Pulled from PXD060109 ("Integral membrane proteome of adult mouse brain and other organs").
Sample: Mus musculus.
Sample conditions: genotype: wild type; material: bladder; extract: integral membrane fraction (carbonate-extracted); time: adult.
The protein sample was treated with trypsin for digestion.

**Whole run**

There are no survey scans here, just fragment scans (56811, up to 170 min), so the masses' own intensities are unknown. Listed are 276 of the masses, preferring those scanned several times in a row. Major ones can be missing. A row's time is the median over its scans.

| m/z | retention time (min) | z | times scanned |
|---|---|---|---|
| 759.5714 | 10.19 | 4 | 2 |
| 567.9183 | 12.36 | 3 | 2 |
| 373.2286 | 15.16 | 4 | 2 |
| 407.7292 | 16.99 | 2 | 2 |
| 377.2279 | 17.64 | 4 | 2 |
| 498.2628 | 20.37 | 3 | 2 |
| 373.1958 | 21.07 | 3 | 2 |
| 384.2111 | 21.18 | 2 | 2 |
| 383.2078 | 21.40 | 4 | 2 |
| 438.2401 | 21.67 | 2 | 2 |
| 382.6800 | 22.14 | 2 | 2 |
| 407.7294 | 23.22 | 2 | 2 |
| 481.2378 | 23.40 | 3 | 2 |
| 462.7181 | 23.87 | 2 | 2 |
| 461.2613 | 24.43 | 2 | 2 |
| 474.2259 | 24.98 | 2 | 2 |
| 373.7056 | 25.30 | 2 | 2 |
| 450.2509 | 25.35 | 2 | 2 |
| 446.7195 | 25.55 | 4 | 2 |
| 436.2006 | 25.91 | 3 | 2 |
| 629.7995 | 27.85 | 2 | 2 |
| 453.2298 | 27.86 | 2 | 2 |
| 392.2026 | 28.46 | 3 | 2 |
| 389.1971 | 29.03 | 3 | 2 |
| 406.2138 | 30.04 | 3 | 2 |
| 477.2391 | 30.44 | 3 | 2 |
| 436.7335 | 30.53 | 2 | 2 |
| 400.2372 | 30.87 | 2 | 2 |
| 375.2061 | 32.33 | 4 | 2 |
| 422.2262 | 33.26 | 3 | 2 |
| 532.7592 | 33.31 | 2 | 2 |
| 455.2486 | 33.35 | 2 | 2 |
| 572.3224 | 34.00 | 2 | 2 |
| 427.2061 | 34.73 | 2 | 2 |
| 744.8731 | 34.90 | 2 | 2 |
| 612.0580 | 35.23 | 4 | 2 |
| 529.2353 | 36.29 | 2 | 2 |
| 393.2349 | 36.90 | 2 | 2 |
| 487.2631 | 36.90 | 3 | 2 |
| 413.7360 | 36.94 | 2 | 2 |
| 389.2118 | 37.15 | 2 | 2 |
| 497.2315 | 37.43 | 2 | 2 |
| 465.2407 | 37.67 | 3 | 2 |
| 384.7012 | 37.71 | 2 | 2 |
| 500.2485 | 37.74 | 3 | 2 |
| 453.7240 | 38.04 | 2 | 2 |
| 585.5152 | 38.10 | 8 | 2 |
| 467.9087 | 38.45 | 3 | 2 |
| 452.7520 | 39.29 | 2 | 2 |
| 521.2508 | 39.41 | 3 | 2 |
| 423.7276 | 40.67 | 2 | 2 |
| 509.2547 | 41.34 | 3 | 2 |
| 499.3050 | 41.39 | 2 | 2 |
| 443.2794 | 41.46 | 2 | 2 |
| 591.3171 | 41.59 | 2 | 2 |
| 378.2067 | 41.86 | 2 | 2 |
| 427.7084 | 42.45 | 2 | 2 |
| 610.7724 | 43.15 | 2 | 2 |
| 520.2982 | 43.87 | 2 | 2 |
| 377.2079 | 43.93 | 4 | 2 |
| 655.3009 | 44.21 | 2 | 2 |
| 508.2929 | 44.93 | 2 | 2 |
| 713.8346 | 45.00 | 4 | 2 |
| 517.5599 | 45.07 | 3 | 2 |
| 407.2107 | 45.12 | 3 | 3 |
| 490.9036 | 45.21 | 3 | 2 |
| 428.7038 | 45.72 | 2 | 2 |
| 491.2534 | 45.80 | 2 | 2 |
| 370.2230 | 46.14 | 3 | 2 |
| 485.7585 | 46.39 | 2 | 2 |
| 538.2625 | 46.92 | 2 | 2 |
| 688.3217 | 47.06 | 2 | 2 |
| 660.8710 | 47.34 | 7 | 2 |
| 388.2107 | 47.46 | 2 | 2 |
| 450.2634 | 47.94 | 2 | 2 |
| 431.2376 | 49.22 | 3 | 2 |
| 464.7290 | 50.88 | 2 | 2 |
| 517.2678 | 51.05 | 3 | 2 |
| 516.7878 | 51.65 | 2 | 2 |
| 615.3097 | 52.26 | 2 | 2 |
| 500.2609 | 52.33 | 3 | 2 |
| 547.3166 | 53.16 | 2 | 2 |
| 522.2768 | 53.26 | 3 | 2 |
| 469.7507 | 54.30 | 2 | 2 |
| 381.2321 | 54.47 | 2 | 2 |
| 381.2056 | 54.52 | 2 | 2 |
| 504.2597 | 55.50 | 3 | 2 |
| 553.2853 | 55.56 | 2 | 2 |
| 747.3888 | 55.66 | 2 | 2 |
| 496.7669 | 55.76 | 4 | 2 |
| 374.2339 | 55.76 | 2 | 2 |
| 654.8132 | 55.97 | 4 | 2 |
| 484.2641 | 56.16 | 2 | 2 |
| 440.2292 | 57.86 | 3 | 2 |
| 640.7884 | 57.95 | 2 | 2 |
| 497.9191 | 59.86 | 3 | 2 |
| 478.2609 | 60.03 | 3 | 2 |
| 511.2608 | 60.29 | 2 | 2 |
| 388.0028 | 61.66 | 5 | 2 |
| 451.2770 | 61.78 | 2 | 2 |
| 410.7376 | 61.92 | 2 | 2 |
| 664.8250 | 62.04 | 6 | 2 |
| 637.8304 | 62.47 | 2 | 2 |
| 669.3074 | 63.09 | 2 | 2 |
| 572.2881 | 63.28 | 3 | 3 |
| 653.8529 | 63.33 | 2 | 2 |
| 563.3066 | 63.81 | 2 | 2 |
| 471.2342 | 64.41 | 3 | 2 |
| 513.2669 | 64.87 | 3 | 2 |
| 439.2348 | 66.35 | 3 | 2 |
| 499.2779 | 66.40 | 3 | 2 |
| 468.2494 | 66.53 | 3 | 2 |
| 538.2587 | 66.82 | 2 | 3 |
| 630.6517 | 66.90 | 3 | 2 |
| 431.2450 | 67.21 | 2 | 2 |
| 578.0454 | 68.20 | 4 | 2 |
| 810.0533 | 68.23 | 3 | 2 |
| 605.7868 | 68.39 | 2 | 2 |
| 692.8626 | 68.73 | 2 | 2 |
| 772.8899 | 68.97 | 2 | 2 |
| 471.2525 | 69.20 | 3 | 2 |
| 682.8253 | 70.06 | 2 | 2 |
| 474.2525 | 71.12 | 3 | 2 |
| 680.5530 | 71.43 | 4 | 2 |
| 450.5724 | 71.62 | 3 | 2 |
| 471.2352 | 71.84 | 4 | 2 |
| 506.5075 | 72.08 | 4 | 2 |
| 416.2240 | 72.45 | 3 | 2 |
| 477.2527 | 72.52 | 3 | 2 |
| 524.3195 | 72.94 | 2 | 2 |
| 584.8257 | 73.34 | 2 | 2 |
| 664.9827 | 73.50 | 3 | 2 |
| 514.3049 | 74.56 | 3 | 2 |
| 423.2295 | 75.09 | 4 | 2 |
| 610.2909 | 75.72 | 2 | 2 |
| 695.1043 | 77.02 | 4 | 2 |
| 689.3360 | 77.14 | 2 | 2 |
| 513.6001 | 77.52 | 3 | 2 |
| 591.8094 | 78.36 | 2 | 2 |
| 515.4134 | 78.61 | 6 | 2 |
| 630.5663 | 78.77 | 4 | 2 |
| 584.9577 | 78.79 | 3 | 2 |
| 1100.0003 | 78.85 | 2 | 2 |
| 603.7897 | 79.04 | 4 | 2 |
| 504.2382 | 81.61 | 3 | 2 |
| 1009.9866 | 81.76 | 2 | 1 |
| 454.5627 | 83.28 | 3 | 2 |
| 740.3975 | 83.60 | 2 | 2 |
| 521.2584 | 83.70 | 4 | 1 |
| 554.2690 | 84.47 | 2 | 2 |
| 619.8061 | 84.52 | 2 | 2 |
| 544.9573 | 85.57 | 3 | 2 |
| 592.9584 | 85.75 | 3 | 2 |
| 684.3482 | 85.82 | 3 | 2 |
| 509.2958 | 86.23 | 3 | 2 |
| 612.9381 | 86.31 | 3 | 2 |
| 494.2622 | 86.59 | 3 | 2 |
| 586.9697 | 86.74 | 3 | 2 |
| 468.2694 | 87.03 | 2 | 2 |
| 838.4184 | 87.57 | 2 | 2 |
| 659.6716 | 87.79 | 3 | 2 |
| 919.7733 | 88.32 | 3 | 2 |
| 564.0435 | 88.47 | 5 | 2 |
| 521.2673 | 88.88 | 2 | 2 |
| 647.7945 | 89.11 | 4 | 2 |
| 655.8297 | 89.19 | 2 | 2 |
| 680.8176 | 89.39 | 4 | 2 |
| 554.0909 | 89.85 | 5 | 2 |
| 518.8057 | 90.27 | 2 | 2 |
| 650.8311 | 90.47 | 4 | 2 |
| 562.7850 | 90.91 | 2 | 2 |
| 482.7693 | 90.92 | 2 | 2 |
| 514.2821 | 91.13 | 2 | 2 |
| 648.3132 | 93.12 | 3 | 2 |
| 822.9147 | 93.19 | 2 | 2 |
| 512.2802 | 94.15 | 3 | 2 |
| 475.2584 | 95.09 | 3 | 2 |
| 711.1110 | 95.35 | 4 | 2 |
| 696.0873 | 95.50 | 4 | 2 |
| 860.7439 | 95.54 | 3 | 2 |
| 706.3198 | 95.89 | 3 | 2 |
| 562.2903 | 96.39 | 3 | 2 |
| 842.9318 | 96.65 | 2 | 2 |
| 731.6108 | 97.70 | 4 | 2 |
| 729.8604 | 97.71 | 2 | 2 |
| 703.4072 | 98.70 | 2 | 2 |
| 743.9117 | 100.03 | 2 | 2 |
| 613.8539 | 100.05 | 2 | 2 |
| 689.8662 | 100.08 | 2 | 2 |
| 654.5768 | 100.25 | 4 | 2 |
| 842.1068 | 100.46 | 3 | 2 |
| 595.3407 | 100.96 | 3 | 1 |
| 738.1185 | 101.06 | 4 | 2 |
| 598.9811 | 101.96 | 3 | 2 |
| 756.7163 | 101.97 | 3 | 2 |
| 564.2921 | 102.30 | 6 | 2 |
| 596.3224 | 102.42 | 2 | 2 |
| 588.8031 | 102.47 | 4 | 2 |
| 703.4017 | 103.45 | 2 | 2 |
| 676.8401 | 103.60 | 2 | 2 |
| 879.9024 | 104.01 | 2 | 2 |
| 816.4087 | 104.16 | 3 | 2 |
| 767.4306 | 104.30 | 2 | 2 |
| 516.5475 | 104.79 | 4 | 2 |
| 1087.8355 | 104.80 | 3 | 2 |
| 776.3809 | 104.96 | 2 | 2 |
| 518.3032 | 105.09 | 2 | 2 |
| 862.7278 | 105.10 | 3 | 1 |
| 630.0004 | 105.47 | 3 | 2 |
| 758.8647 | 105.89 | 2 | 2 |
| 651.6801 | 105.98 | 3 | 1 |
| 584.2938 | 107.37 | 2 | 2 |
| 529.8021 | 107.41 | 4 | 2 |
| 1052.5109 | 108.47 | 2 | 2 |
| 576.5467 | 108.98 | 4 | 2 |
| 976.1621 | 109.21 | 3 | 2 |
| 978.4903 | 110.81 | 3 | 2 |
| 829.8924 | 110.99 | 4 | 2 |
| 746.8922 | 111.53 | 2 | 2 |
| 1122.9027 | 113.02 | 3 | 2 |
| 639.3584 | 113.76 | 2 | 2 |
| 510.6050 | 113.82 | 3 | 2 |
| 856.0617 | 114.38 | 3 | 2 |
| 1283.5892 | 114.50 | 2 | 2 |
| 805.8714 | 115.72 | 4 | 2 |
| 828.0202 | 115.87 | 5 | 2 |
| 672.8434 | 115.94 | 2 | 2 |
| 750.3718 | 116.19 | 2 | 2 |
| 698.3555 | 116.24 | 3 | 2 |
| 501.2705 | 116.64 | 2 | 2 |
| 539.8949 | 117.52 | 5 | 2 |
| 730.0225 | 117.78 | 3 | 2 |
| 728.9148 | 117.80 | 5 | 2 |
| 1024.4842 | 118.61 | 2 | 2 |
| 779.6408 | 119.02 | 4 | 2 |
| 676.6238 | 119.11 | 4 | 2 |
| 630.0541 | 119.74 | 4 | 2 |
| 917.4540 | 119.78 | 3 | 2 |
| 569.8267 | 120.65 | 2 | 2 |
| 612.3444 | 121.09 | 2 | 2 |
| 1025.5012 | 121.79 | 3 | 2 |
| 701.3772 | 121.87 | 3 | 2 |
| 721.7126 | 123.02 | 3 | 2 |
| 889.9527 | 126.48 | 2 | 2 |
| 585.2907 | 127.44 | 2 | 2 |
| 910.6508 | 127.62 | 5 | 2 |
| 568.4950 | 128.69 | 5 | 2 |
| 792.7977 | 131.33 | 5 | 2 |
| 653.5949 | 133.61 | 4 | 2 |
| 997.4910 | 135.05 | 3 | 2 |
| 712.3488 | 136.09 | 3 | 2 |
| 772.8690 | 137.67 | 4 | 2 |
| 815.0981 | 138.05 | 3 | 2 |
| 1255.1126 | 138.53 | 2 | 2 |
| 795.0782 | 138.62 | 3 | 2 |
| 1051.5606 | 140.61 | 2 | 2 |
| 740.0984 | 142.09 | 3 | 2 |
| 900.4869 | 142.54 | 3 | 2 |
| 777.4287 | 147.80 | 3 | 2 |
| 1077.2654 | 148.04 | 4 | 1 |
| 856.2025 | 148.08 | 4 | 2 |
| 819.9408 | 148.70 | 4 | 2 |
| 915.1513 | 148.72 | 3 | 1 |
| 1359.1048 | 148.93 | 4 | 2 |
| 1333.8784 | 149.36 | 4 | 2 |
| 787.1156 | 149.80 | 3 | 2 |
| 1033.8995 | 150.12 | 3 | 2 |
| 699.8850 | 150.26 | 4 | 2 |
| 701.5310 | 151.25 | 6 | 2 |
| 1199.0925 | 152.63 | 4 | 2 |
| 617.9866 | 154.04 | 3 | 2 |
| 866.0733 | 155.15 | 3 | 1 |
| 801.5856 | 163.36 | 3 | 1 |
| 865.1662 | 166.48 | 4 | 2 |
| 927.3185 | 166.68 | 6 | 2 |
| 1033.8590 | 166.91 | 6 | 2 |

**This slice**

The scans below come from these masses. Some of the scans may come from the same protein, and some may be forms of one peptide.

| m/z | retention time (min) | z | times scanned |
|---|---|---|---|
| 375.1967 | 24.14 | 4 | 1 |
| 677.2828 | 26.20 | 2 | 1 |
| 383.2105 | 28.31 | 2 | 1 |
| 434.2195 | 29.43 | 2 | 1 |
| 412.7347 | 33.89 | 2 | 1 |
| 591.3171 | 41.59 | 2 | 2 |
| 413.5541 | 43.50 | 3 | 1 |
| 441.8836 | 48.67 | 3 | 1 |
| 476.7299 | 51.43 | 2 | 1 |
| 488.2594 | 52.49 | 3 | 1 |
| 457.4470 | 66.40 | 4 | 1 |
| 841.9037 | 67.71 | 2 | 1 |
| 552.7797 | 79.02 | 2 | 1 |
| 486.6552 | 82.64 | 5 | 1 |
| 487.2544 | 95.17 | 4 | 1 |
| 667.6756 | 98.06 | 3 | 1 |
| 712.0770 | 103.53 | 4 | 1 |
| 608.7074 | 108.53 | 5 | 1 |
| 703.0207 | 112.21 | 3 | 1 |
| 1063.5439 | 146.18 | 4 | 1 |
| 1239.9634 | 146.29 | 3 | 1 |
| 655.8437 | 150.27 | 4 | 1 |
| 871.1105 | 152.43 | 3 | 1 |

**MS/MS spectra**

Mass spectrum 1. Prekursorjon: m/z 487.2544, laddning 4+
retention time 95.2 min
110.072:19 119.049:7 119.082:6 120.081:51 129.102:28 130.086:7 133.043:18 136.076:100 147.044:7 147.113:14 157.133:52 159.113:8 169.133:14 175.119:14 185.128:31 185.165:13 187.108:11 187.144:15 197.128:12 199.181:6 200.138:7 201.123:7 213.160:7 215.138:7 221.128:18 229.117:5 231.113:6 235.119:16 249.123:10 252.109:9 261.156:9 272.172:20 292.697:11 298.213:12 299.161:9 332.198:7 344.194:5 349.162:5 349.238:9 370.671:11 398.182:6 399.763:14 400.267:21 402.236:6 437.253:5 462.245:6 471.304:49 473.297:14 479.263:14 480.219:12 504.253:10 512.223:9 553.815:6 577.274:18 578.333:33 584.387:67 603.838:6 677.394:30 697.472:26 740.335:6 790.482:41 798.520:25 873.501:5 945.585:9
Matched peaks: 110.072 imm(H) | 120.081 imm(F) | 133.043 imm(C(cam)) | 136.076 imm(Y) | 175.119 y1 | 187.144 internal TI-CO | 197.128 internal TI-H2O | 200.138 internal AK | 201.123 internal LD-CO | 215.138 internal TI | 221.128 internal TF-CO | 229.117 internal LD | 231.113 internal TF-H2O | 235.119 internal PH | 249.123 internal TF | 252.109 internal HN | 272.172 y2 | 292.697 y5^2+ | 349.162 internal PHN | 349.238 y6^2+ | 370.671 b6^2+ | 398.182 b3 | 399.763 y7^2+ | 400.267 y3 | 462.245 internal PHNL | 471.304 y4 | 473.297 y8^2+ | 480.219 internal HNLD | 512.223 b4 | 577.274 internal PHNLD | 584.387 y5 | 603.838 y10^2+ | 697.472 y6 | 740.335 b6 | 798.520 y7 | 945.585 y8
Top hit: YPHNLDC(+57.02)TFTILAKPR (very high)
Looks chimeric with: AILVVFANK, charge 2, m/z 487.81; its peaks: 147.113 y1 | 185.128 b2 | 261.156 y2 | 298.213 b3 | 479.263 y4 | 578.333 y5 | 677.394 y6 | 790.482 y7

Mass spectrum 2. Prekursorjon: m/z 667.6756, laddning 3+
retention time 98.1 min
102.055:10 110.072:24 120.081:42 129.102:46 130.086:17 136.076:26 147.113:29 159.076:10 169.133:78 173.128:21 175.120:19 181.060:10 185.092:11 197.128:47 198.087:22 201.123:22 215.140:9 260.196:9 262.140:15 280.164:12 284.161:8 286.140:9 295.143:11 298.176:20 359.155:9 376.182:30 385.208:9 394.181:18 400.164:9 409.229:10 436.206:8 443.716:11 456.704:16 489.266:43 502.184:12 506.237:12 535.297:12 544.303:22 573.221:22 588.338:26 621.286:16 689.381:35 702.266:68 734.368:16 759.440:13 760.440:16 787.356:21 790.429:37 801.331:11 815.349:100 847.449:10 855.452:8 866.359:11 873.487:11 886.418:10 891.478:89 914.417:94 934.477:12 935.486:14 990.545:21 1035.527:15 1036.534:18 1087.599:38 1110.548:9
Matched peaks: 102.055 imm(E) | 110.072 imm(H) | 120.081 imm(F) | 129.102 y1-H2O | 130.086 y1-NH3 | 147.113 y1 | 169.133 internal VP-CO | 173.128 internal VT-CO | 197.128 internal VP | 201.123 internal VT | 262.140 y2 | 280.164 internal PVT-H2O | 298.176 internal PVT | 359.155 y3-NH3 | 376.182 y3 | 489.266 y4 | 502.184 b4 | 506.237 b9^2+ | 535.297 y10-H2O^2+ | 544.303 y10^2+ | 573.221 b5 | 588.338 y5 | 689.381 y6 | 702.266 b6 | 787.356 a7 | 790.429 y7 | 815.349 b7 | 886.418 a8 | 891.478 y8 | 914.417 b8 | 990.545 y9 | 1087.599 y10 | 1110.548 b10
Top hit: GC(+57.02)FHAEIVPVTTTVLNDK (very high)

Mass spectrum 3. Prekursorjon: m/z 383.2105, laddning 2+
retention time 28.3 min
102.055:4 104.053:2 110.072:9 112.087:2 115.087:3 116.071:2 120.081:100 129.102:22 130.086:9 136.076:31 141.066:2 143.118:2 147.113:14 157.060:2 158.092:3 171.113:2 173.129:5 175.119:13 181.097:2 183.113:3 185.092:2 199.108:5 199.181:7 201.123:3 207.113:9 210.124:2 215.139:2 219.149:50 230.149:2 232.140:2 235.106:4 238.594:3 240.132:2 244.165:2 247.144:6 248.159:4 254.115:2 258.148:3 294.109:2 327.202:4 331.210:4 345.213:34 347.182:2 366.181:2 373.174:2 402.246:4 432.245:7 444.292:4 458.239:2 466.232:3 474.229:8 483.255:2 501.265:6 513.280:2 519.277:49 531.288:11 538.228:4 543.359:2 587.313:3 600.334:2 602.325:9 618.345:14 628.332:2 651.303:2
Matched peaks: 120.081 imm(F) | 129.102 y1-H2O | 130.086 y1-NH3 | 147.113 y1 | 171.113 internal PT-CO | 181.097 internal PT-H2O | 185.092 internal SP | 199.108 internal PT | 219.149 a2 | 230.149 y2-H2O | 247.144 b2 | 248.159 y2 | 327.202 y3-H2O | 345.213 y3 | 373.174 internal SSPT | 432.245 y4 | 501.265 y5-H2O | 519.277 y5 | 600.334 y6-H2O | 618.345 y6
Top hit: FVSSPTK (very high)
Looks chimeric with: YAEAVGR, charge 2, m/z 383.20; its peaks: 175.119 y1 | 232.140 y2 | 235.106 b2 | 331.210 y3 | 402.246 y4 | 531.288 y5 | 602.325 y6

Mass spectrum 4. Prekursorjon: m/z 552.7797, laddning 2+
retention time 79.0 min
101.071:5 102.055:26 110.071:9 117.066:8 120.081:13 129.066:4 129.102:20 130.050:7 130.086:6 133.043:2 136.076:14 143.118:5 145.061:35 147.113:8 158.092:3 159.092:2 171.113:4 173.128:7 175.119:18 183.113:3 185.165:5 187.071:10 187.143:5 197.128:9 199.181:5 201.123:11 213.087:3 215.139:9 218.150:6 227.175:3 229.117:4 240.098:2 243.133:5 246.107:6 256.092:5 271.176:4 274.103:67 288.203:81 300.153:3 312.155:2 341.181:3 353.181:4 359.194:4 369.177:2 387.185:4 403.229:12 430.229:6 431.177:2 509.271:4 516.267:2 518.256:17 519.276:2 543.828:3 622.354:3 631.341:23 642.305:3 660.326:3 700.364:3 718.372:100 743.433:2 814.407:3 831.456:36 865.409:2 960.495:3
Matched peaks: 102.055 imm(E) | 117.066 a2 | 145.061 b2 | 158.092 y1-NH3 | 173.128 internal IS-CO | 175.119 y1 | 183.113 internal IS-H2O | 187.071 internal GE | 201.123 internal IS | 215.139 internal EI-CO | 229.117 internal ID | 243.133 internal EI | 246.107 a3 | 256.092 b3-H2O | 271.176 y2-NH3 | 274.103 b3 | 288.203 y2 | 300.153 internal GEI | 359.194 a4 | 369.177 b4-H2O | 387.185 b4 | 403.229 y3 | 431.177 internal SIDD | 518.256 y4 | 631.341 y5 | 700.364 y6-H2O | 718.372 y6 | 831.456 y7 | 960.495 y8
Top hit: SGEISIDDIR (very high)

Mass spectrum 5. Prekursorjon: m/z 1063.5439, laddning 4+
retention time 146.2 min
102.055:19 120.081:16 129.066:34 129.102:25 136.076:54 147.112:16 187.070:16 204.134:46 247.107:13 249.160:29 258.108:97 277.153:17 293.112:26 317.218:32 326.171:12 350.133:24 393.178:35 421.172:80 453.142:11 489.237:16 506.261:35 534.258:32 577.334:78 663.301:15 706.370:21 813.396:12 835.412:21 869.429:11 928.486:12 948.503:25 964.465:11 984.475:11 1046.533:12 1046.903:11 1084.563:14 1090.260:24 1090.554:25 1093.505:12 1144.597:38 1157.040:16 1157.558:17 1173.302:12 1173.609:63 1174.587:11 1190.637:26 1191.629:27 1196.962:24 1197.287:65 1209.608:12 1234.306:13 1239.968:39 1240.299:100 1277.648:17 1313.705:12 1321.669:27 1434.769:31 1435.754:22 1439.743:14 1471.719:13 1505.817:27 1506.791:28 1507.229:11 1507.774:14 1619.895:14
Matched peaks: 102.055 imm(E) | 129.066 b2 | 129.102 y1-H2O | 136.076 imm(Y) | 147.112 y1 | 187.070 internal GE | 204.134 y2 | 249.160 internal YI-CO | 258.108 b3 | 277.153 internal YI | 293.112 internal EY | 317.218 y3 | 350.133 internal GEY | 393.178 a4 | 421.172 b4 | 506.261 a5 | 534.258 b5 | 577.334 y5 | 663.301 b6 | 706.370 y6 | 835.412 y7 | 948.503 y8 | 1173.609 y10-NH3 | 1190.637 y10 | 1196.962 y32^3+ | 1197.287 y32^3+ M+1 | 1239.968 y33^3+ | 1240.299 y33^3+ M+1 | 1277.648 y34^3+ | 1321.669 y11 | 1434.769 y12 | 1505.817 y13
Top hit: AGEYIEASYMNLQRPYTVAIAGYALALMNKLEEPYLGK (high)

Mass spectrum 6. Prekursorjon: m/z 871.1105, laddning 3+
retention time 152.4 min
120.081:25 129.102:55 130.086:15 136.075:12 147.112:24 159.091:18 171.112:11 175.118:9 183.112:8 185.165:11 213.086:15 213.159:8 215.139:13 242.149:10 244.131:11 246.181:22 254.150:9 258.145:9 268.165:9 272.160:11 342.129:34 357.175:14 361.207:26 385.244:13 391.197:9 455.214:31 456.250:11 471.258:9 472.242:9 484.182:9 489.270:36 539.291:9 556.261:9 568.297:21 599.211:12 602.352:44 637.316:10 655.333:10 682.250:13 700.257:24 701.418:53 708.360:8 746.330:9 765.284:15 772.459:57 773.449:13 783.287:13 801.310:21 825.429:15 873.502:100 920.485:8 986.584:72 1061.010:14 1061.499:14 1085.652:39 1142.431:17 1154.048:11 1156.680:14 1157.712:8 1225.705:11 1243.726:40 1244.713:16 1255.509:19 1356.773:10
Matched peaks: 120.081 imm(F) | 129.102 y1-H2O | 130.086 y1-NH3 | 147.112 y1 | 171.112 internal AV | 185.165 internal VL-CO | 213.086 internal PD | 213.159 internal VL | 215.139 internal LT | 242.149 internal LQ | 244.131 internal KD | 246.181 y2 | 254.150 internal LSA-H2O | 258.145 internal SAV | 272.160 internal LSA | 342.129 internal PDE | 357.175 internal LQD | 361.207 y3 | 385.244 internal LLSA | 391.197 internal FKD | 455.214 internal PDEL | 471.258 y4-H2O | 472.242 y4-NH3 | 484.182 b4 | 489.270 y4 | 568.297 internal PDELL | 599.211 b5 | 602.352 y5 | 682.250 b6-H2O | 700.257 b6 | 701.418 y6 | 772.459 y7 | 783.287 b7-H2O | 801.310 b7 | 873.502 y8 | 986.584 y9 | 1085.652 y10 | 1142.431 b10 | 1156.680 y11 | 1225.705 y12-H2O | 1243.726 y12 | 1255.509 b11
Top hit: GC(+47.98)FKDTTPDELLSAVLTAVLQDVK (moderate)

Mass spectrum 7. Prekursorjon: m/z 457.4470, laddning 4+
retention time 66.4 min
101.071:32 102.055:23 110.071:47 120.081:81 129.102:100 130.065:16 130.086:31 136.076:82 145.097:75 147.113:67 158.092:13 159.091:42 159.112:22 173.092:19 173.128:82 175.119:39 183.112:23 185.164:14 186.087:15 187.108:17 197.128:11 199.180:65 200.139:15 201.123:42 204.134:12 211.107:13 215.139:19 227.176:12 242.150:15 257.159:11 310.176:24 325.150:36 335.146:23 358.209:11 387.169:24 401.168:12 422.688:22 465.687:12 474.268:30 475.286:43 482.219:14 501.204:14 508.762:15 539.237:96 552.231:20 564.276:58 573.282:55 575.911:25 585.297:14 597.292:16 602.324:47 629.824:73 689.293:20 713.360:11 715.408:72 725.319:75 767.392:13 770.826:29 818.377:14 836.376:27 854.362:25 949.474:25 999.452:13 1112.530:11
Matched peaks: 102.055 imm(E) | 110.071 imm(H) | 120.081 imm(F) | 136.076 imm(Y) | 145.097 a2 | 158.092 y1-NH3 | 159.091 imm(W) | 173.092 b2 | 175.119 y1 | 335.146 y2 | 482.219 y3 | 539.237 y4 | 552.231 y12^3+ | 575.911 y13^3+ | 689.293 y10^2+ | 725.319 y5 | 770.826 y11^2+ | 854.362 y6
Top hit: TANYDRDHEWGFC(+57.02)R (very high)

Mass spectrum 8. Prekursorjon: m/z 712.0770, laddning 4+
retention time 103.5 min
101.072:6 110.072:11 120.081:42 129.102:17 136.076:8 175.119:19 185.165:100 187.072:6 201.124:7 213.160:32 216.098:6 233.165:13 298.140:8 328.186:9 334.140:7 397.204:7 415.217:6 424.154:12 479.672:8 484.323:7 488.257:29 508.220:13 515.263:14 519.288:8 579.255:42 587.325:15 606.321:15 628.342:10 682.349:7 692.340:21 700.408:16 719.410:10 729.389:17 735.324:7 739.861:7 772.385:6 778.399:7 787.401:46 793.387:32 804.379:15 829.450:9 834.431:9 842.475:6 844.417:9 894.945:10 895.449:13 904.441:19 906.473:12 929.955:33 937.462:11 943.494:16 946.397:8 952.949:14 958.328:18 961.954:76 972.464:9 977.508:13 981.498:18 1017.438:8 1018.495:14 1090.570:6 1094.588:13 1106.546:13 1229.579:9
Matched peaks: 101.072 imm(Q) | 110.072 imm(H) | 120.081 imm(F) | 175.119 y1 | 479.672 b8^2+ | 519.288 y5 | 606.321 y6 | 719.410 y7 | 778.399 y15-H2O^2+ | 787.401 y15^2+ | 834.431 y8 | 844.417 y16^2+ | 894.945 y17^2+ | 895.449 y17^2+ M+1 | 958.328 b8 | 981.498 y9 | 1094.588 y10
Top hit: SNTHDDC(+57.02)QVTNPSTGHLFDLSSLSGR (high)
Looks chimeric with: VIDSLEDEKEALTLAM(+15.99)ADR, charge 3, m/z 712.36; its peaks: 213.160 b2 | 328.186 b3 | 415.217 b4 | 508.220 y4 | 579.255 y5 | 692.340 y6 | 793.387 y7 | 906.473 y8 | 977.508 y9 | 1106.546 y10

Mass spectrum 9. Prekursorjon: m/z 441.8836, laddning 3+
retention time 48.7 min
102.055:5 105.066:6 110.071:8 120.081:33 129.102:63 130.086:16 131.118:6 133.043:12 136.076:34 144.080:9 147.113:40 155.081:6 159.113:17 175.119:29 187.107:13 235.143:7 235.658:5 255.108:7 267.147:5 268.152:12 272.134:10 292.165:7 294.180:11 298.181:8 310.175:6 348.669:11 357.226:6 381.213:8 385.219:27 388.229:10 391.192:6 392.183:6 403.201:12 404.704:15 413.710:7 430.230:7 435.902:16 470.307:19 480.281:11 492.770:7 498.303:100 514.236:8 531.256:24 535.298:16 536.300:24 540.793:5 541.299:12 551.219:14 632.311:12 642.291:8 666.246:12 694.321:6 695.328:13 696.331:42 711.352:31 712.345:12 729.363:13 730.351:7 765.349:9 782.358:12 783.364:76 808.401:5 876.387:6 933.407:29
Matched peaks: 102.055 imm(E) | 133.043 imm(C(cam)) | 136.076 imm(Y) | 175.119 y1 | 235.143 a2 | 391.192 y3 | 531.256 y9^2+ | 551.219 y4 | 666.246 y5 | 876.387 y7 | 933.407 y8
Top hit: VYKGPLDC(+57.02)SER (very high)
Looks chimeric with: DRLLPPTQNNR, charge 3, m/z 441.91; its peaks: 272.134 b2 | 385.219 b3 | 403.201 y3 | 498.303 b4 | 632.311 y5 | 729.363 y6

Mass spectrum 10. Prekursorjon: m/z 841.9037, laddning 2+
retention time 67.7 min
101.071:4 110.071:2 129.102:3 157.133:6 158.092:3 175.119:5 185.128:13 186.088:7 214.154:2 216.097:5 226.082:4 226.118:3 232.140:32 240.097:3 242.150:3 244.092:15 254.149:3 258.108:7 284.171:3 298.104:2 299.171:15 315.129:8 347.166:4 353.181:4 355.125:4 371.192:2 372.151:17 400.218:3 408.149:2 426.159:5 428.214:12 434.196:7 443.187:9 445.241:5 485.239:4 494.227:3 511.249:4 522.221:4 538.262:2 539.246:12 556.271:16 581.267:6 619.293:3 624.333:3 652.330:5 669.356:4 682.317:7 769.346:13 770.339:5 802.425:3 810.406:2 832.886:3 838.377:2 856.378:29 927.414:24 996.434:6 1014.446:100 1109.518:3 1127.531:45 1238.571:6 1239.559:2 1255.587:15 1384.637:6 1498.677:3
Matched peaks: 101.071 imm(Q) | 157.133 a2 | 158.092 y1-NH3 | 175.119 y1 | 185.128 b2 | 186.088 internal AN | 214.154 internal QI-CO | 216.097 internal NE-CO | 226.082 internal NE-H2O | 232.140 y2 | 240.097 internal EQ-H2O | 242.150 internal QI | 244.092 internal NE | 258.108 internal EQ | 299.171 b3 | 315.129 internal ANE | 347.166 y3 | 353.181 internal EQI-H2O | 371.192 internal EQI | 372.151 internal NEQ | 400.218 a4 | 428.214 b4 | 434.196 y4 | 443.187 internal ANEQ | 538.262 b5-H2O | 539.246 b5-NH3 | 556.271 b5 | 581.267 y5 | 619.293 y12-H2O^2+ | 652.330 b6-NH3 | 669.356 b6 | 682.317 y6 | 769.346 y7 | 856.378 y8 | 927.414 y9 | 996.434 y10-H2O | 1014.446 y10 | 1109.518 y11-H2O | 1127.531 y11 | 1238.571 y12-NH3 | 1255.587 y12 | 1384.637 y13 | 1498.677 y14
Top hit: IANEQISASSTFSDGR (very high)

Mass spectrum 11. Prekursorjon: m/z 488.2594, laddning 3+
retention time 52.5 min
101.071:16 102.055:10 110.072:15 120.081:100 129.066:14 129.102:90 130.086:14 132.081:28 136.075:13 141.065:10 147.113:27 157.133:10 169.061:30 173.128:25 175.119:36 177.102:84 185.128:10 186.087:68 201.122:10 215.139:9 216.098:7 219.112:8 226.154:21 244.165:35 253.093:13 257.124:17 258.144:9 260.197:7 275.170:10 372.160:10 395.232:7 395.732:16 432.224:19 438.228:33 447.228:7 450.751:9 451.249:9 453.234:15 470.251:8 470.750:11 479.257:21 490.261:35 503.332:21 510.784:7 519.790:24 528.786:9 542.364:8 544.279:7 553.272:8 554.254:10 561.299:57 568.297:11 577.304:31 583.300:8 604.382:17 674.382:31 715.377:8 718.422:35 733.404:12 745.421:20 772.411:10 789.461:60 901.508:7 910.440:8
Matched peaks: 101.071 a1 | 120.081 b2-H2O^2+ | 129.102 y1-H2O | 130.086 y1-NH3 | 147.113 y1 | 258.144 y2-NH3 | 275.170 y2 | 490.261 y4 | 553.272 b5-H2O | 554.254 b5-NH3 | 561.299 y5 | 674.382 y6 | 745.421 y7
Top hit: QKQDAFALASQQK (very high)

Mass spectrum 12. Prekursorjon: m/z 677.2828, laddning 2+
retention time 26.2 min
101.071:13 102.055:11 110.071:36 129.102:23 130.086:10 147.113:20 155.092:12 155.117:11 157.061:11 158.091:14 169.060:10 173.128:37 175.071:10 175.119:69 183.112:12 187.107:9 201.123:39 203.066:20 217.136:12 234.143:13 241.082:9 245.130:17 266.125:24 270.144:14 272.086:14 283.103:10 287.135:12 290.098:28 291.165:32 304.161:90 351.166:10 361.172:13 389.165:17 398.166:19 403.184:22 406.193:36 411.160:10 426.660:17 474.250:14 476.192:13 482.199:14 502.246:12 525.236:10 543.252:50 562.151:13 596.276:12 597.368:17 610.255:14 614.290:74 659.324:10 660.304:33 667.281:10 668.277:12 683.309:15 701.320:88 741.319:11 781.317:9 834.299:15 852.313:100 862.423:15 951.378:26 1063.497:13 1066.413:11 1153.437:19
Matched peaks: 110.071 imm(H) | 129.102 y1-H2O | 130.086 y1-NH3 | 147.113 y1 | 157.061 internal SS-H2O | 173.128 a2 | 175.071 internal SS | 183.112 b2-H2O | 201.123 b2 | 203.066 internal SD | 234.143 y2 | 270.144 b3-H2O | 272.086 internal SSD-H2O | 290.098 internal SSD | 291.165 y3 | 351.166 y7^2+ | 389.165 y4-NH3 | 403.184 b4 | 406.193 y4 | 411.160 internal SAHD | 426.660 y8^2+ | 476.192 y9^2+ | 502.246 b5 | 525.236 y5-H2O | 543.252 y5 | 596.276 y6-H2O | 614.290 y6 | 668.277 parent-H2O^2+ | 683.309 y7-H2O | 701.320 y7 | 834.299 y8-H2O | 852.313 y8 | 951.378 y9 | 1066.413 y10 | 1153.437 y11
Top hit: LSSDVC(+47.98)SAHDGSK (high)

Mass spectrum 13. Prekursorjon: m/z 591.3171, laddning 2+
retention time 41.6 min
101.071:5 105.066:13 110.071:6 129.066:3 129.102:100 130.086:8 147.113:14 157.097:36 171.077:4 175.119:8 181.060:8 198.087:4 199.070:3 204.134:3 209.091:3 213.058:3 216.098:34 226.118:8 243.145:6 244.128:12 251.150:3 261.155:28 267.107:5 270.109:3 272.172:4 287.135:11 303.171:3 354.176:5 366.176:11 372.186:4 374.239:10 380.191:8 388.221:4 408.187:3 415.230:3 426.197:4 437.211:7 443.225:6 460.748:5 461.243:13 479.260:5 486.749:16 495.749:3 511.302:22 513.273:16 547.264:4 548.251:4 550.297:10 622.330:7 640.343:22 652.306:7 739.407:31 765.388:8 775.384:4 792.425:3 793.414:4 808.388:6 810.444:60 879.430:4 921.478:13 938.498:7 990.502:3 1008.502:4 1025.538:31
Matched peaks: 101.071 imm(Q) | 110.071 imm(H) | 129.102 a2 | 130.086 y1-NH3 | 147.113 y1 | 157.097 b2 | 198.087 internal SQ-H2O | 216.098 internal SQ | 226.118 b3-H2O | 243.145 y2-H2O | 244.128 b3 | 251.150 internal HI | 261.155 y2 | 267.107 internal EH | 287.135 internal SQA | 354.176 b4-H2O | 366.176 internal VEH | 372.186 b4 | 374.239 y3 | 380.191 internal EHI | 415.230 a5 | 426.197 b5-NH3 | 437.211 internal AVEH | 443.225 b5 | 460.748 y8-H2O^2+ | 461.243 b9^2+ | 479.260 internal VEHI | 511.302 y4 | 513.273 y9^2+ | 622.330 y5-H2O | 640.343 y5 | 739.407 y6 | 793.414 y7-NH3 | 808.388 b8 | 810.444 y7 | 921.478 b9 | 938.498 y8 | 1008.502 y9-NH3 | 1025.538 y9
Top hit: GVSQAVEHINK (very high)

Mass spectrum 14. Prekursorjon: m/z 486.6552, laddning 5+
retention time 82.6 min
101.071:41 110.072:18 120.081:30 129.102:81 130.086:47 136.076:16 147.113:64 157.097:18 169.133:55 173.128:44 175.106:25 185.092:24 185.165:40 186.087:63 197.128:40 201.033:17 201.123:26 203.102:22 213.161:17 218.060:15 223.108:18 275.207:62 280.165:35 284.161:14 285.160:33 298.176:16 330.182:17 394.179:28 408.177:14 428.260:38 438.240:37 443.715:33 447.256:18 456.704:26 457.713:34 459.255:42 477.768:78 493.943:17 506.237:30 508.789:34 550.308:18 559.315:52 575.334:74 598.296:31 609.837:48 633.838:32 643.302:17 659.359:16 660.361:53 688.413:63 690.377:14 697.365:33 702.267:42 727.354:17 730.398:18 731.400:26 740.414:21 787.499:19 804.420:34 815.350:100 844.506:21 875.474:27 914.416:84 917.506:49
Compared with scan 2, the neutral mass is about 428.23 Da heavier. Recurring here: that scan's b6, b7, b8, b9^2+ and y1. Shifted by that mass: scan 2's y2 to 690.377 (y6 here), y3 to 804.420 (y7 here), y4 to 917.506 (y8 here).
Matched peaks: 110.072 imm(H) | 120.081 imm(F) | 129.102 y1-H2O | 130.086 y1-NH3 | 147.113 y1 | 169.133 internal VP-CO | 173.128 internal VT-CO | 175.106 internal TT-CO | 185.092 internal TT-H2O | 185.165 internal IV-CO | 197.128 internal VP | 201.123 internal VT | 203.102 internal TT | 213.161 internal IV | 218.060 b2 | 275.207 y2 | 280.165 internal PVT-H2O | 298.176 internal PVT | 408.177 b7^2+ | 447.256 y4 | 457.713 b8^2+ | 459.255 y8^2+ | 506.237 b9^2+ | 508.789 y9^2+ | 550.308 y10-H2O^2+ | 559.315 y10^2+ | 609.837 y11^2+ | 660.361 y12^2+ | 690.377 y6 | 702.267 b6 | 804.420 y7 | 815.350 b7 | 914.416 b8 | 917.506 y8
Top hit: GC(+57.02)FHAEIVPVTTTVLNDKGDKK (very high)

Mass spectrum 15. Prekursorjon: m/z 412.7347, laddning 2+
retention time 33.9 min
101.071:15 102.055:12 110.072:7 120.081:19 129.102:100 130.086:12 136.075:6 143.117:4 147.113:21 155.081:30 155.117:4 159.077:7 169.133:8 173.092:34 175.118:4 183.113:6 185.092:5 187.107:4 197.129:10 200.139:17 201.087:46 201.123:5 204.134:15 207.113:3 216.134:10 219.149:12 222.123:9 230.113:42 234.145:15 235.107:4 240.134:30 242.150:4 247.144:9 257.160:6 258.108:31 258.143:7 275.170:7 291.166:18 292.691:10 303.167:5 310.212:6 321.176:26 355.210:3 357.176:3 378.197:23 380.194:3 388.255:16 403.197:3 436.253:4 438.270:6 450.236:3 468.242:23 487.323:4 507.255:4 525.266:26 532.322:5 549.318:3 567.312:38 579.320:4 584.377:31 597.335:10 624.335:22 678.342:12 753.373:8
Matched peaks: 120.081 imm(F) | 129.102 y1-H2O | 130.086 y1-NH3 | 147.113 y1 | 183.113 b2-H2O | 201.123 b2 | 216.134 y2-H2O | 234.145 y2 | 303.167 y3-H2O | 321.176 y3 | 450.236 y4-H2O | 468.242 y4
Top hit: TVRFSSK (very high)

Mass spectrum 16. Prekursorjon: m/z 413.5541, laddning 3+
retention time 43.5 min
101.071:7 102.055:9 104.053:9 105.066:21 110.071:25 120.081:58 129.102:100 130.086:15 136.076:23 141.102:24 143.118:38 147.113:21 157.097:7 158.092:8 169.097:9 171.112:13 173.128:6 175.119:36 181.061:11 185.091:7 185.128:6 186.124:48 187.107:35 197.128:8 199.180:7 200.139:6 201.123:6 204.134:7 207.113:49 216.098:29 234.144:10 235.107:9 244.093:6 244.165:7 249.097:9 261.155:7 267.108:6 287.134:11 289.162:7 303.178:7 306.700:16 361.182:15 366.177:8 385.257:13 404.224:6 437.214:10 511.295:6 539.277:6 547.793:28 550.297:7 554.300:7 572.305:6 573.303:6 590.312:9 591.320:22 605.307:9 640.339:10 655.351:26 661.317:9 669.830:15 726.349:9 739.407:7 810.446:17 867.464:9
Matched peaks: none
Top hit: unassigned

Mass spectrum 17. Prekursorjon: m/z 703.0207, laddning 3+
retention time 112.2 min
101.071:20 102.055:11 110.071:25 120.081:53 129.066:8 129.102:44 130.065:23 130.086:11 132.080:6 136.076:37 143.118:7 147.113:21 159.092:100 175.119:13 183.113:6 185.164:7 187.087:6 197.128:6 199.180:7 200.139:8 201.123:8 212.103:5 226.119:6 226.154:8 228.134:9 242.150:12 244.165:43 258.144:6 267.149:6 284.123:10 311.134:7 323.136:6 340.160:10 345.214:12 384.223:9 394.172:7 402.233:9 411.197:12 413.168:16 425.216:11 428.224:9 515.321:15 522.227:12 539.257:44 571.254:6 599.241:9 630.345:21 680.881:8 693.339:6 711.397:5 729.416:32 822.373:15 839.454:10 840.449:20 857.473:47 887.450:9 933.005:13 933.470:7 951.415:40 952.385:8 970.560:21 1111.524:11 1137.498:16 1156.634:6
Matched peaks: 101.071 imm(Q) | 102.055 imm(E) | 129.102 y1-H2O | 130.086 y1-NH3 | 147.113 y1 | 159.092 imm(W) | 200.139 internal QV-CO | 212.103 b2 | 226.119 internal PQ | 226.154 y2-H2O | 228.134 internal QV | 242.150 internal LQ | 244.165 y2 | 284.123 internal PGE | 323.136 b3-NH3 | 340.160 b3 | 345.214 y3 | 384.223 y4-H2O | 394.172 b4-NH3 | 402.233 y4 | 411.197 b4 | 413.168 internal PGEE | 425.216 internal PQAQ | 515.321 y5 | 522.227 b5-NH3 | 539.257 b5 | 599.241 internal PGEEW | 630.345 y6 | 711.397 y7-H2O | 729.416 y7 | 822.373 b8 | 839.454 y8-H2O | 840.449 y8-NH3 | 857.473 y8 | 951.415 b9 | 970.560 y9 | 1137.498 b10 | 1156.634 y10
Top hit: NPQAQPGEEWLQVDLGTPK (very high)

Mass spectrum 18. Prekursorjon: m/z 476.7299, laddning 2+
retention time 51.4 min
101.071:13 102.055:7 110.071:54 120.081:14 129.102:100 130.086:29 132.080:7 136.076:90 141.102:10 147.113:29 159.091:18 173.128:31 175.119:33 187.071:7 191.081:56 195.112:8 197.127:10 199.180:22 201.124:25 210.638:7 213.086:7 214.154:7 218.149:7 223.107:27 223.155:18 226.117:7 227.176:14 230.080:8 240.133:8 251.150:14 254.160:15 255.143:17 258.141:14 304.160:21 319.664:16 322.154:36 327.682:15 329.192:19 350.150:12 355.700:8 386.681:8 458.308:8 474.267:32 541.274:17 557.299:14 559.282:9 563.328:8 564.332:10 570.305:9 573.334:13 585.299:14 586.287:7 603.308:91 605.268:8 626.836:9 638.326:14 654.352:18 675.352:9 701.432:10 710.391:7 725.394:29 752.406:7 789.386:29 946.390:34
Matched peaks: 102.055 imm(E) | 136.076 imm(Y) | 159.091 imm(W) | 175.119 y1 | 254.160 y2-H2O | 255.143 y2-NH3 | 322.154 a2 | 350.150 b2 | 386.681 y6-NH3^2+ | 474.267 y4 | 585.299 y5-H2O | 586.287 y5-NH3 | 603.308 y5 | 789.386 y6
Top hit: YWETTPR (high)

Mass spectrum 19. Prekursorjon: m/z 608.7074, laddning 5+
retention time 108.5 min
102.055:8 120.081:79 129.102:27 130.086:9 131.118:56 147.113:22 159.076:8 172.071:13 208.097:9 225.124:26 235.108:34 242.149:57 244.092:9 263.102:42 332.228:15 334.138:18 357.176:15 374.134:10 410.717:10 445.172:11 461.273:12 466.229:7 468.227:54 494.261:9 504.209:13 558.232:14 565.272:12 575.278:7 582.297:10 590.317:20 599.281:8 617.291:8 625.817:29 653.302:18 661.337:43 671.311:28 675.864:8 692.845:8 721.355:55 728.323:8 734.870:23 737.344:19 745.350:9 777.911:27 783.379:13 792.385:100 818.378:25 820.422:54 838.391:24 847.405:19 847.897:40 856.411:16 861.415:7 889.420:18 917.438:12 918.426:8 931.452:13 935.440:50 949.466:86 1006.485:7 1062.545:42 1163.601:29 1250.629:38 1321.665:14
Matched peaks: 120.081 imm(F) | 582.297 y9^2+ | 625.817 y10^2+ | 838.391 b22^3+ | 1062.545 y8 | 1163.601 y9 | 1250.629 y10
Top hit: TTQQGQVYFLHTQTGVSTWHDPRVPR (low)
Looks chimeric with: DGHFTLFAPTNEAFEK, charge 3, m/z 608.63; its peaks: 147.113 y1 | 671.311 b6 | 737.344 y6 | 818.378 b7 | 935.440 y8

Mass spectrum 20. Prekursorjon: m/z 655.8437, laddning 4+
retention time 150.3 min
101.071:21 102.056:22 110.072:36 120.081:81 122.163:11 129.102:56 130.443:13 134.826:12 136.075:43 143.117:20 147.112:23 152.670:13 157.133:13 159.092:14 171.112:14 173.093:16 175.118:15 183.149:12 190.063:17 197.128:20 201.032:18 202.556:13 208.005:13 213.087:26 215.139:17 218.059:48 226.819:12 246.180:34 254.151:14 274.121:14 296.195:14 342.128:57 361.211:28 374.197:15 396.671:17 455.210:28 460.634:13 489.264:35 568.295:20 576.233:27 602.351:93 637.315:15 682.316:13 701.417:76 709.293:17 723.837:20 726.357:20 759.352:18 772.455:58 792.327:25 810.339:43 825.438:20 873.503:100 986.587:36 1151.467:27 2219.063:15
Matched peaks: 101.071 imm(Q) | 102.056 imm(E) | 120.081 imm(F) | 129.102 y1-H2O | 143.117 internal AV-CO | 147.112 y1 | 171.112 internal AV | 173.093 internal TA | 190.063 a2 | 197.128 internal LT-H2O | 213.087 internal PD | 215.139 internal LT | 218.059 b2 | 246.180 y2 | 342.128 internal PDE | 361.211 y3 | 396.671 b7-H2O^2+ | 455.210 internal PDEL | 489.264 y4 | 568.295 internal PDELL | 576.233 b10^2+ | 602.351 y5 | 701.417 y6 | 709.293 b6 | 723.837 b13-H2O^2+ | 759.352 b14-H2O^2+ | 772.455 y7 | 792.327 b7-H2O | 810.339 b7 | 873.503 y8 | 986.587 y9 | 1151.467 b10
Top hit: GC(+57.02)FKDTTPDELLSAVLTAVLQDVK (very high)

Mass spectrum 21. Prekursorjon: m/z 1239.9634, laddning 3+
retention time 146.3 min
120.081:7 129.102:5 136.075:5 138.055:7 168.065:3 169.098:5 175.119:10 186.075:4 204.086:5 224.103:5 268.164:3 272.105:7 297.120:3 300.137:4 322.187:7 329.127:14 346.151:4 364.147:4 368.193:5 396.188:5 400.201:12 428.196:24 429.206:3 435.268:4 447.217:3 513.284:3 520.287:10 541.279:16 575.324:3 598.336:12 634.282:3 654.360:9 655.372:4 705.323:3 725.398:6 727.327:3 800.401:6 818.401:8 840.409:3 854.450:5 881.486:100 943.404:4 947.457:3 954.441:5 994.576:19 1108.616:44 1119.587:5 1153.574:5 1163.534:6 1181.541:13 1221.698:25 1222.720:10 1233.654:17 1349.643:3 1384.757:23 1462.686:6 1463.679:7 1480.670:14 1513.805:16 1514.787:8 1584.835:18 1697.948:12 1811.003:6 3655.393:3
Matched peaks: none
Top hit: none found

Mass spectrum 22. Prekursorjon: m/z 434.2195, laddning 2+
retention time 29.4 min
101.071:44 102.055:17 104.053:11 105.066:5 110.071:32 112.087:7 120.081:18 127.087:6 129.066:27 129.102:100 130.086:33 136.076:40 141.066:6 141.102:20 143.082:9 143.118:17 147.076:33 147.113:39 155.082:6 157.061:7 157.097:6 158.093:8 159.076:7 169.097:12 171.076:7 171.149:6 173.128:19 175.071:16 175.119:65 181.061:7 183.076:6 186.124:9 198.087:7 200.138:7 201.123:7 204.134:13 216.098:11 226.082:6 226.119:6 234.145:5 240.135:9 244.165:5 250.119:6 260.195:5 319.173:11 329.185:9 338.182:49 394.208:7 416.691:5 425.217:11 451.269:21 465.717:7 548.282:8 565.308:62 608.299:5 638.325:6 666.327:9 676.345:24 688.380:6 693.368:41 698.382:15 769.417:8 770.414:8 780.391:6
Matched peaks: 101.071 imm(Q) | 112.087 imm(R-NH3) | 136.076 imm(Y) | 147.076 a2 | 157.061 b2-H2O | 158.093 y1-NH3 | 175.071 b2 | 175.119 y1 | 338.182 y2 | 425.217 parent-H2O^2+ | 451.269 y3 | 548.282 y4-NH3 | 565.308 y4 | 676.345 y5-NH3 | 693.368 y5
Top hit: SSQNLYR (very high)

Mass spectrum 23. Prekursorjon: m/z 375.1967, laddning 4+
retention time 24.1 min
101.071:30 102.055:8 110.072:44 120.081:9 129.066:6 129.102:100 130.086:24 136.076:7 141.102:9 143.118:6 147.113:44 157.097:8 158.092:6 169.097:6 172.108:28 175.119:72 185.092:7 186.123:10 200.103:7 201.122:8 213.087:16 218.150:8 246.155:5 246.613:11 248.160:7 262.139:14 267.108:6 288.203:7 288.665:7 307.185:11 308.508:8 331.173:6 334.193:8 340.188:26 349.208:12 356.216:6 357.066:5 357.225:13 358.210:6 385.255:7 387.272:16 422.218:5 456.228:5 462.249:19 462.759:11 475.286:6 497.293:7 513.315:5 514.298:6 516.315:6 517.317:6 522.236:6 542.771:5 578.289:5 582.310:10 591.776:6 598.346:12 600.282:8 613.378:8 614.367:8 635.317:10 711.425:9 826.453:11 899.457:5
Matched peaks: 101.071 imm(Q) | 102.055 imm(E) | 110.072 imm(H) | 129.102 y1-H2O | 130.086 y1-NH3 | 141.102 b3-H2O^2+ | 143.118 a2 | 147.113 y1 | 248.160 y2 | 349.208 y3 | 542.771 y10^2+ | 591.776 y11-NH3^2+ | 600.282 y11^2+ | 899.457 y8
Top hit: LGKDGQENGHITTK (high)

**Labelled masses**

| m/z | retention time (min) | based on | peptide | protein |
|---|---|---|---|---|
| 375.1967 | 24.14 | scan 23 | LGKDGQENGHITTK | Igf2r |
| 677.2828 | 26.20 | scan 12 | LSSDVC(+47.98)SAHDGSK | Igf2r |
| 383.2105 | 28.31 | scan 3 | FVSSPTK | Igf2r |
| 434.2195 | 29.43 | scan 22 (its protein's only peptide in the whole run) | SSQNLYR | Rabl3 (rests on one peptide) |
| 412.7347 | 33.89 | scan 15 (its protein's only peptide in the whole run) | TVRFSSK | Spata31e5 (rests on one peptide) |
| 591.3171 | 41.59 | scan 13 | GVSQAVEHINK | Eno1 |
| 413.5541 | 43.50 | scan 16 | unknown | - |
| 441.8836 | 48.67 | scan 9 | VYKGPLDC(+57.02)SER | Igf2r |
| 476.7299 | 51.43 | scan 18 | YWETTPR | Nrm |
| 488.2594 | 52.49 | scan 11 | QKQDAFALASQQK | Acaa1b |
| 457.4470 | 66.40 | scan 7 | TANYDRDHEWGFC(+57.02)R | Igf2r |
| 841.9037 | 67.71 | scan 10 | IANEQISASSTFSDGR | Nrp2 |
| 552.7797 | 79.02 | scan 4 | SGEISIDDIR | Nrp2 |
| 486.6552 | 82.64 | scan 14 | GC(+57.02)FHAEIVPVTTTVLNDKGDKK | Acaa1b |
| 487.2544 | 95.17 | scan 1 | YPHNLDC(+57.02)TFTILAKPR | Nrp2 |
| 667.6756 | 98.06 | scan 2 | GC(+57.02)FHAEIVPVTTTVLNDK | Acaa1b |
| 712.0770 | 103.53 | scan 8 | SNTHDDC(+57.02)QVTNPSTGHLFDLSSLSGR | Igf2r |
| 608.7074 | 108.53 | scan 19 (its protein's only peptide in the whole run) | TTQQGQVYFLHTQTGVSTWHDPRVPR (uncertain) | Smurf2, if the peptide is right (rests on one peptide) |
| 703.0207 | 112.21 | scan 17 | NPQAQPGEEWLQVDLGTPK | Nrp2 |
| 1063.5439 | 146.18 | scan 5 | AGEYIEASYMNLQRPYTVAIAGYALALMNKLEEPYLGK | C3 |
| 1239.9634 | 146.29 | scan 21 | unknown | - |
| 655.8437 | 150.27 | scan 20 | GC(+57.02)FKDTTPDELLSAVLTAVLQDVK | Acaa1b |
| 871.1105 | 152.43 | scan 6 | GC(+47.98)FKDTTPDELLSAVLTAVLQDVK (uncertain) | Acaa1b, if the peptide is right |

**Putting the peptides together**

- Scans 1, 4, 10 and 17: 4 peptides of Neuropilin-2 (Nrp2, O35375). These scans cover residues 169-184, 288-303, 478-496 and 781-790 of its 931 residues.
- Scans 2, 11, 14 and 20: 4 peptides of 3-ketoacyl-CoA thiolase B, peroxisomal (Acaa1b, Q8VCH0). These scans cover residues 54-77, 197-209 and 217-238 of its 424 residues. Scan 6 may belong here too.
- Scans 3, 7, 8, 9, 12 and 23: 6 peptides of Cation-independent mannose-6-phosphate receptor (Igf2r, Q07113). These scans cover residues 545-551, 1258-1270, 1503-1528, 1923-1936, 2025-2035 and 2371-2384 of its 2483 residues.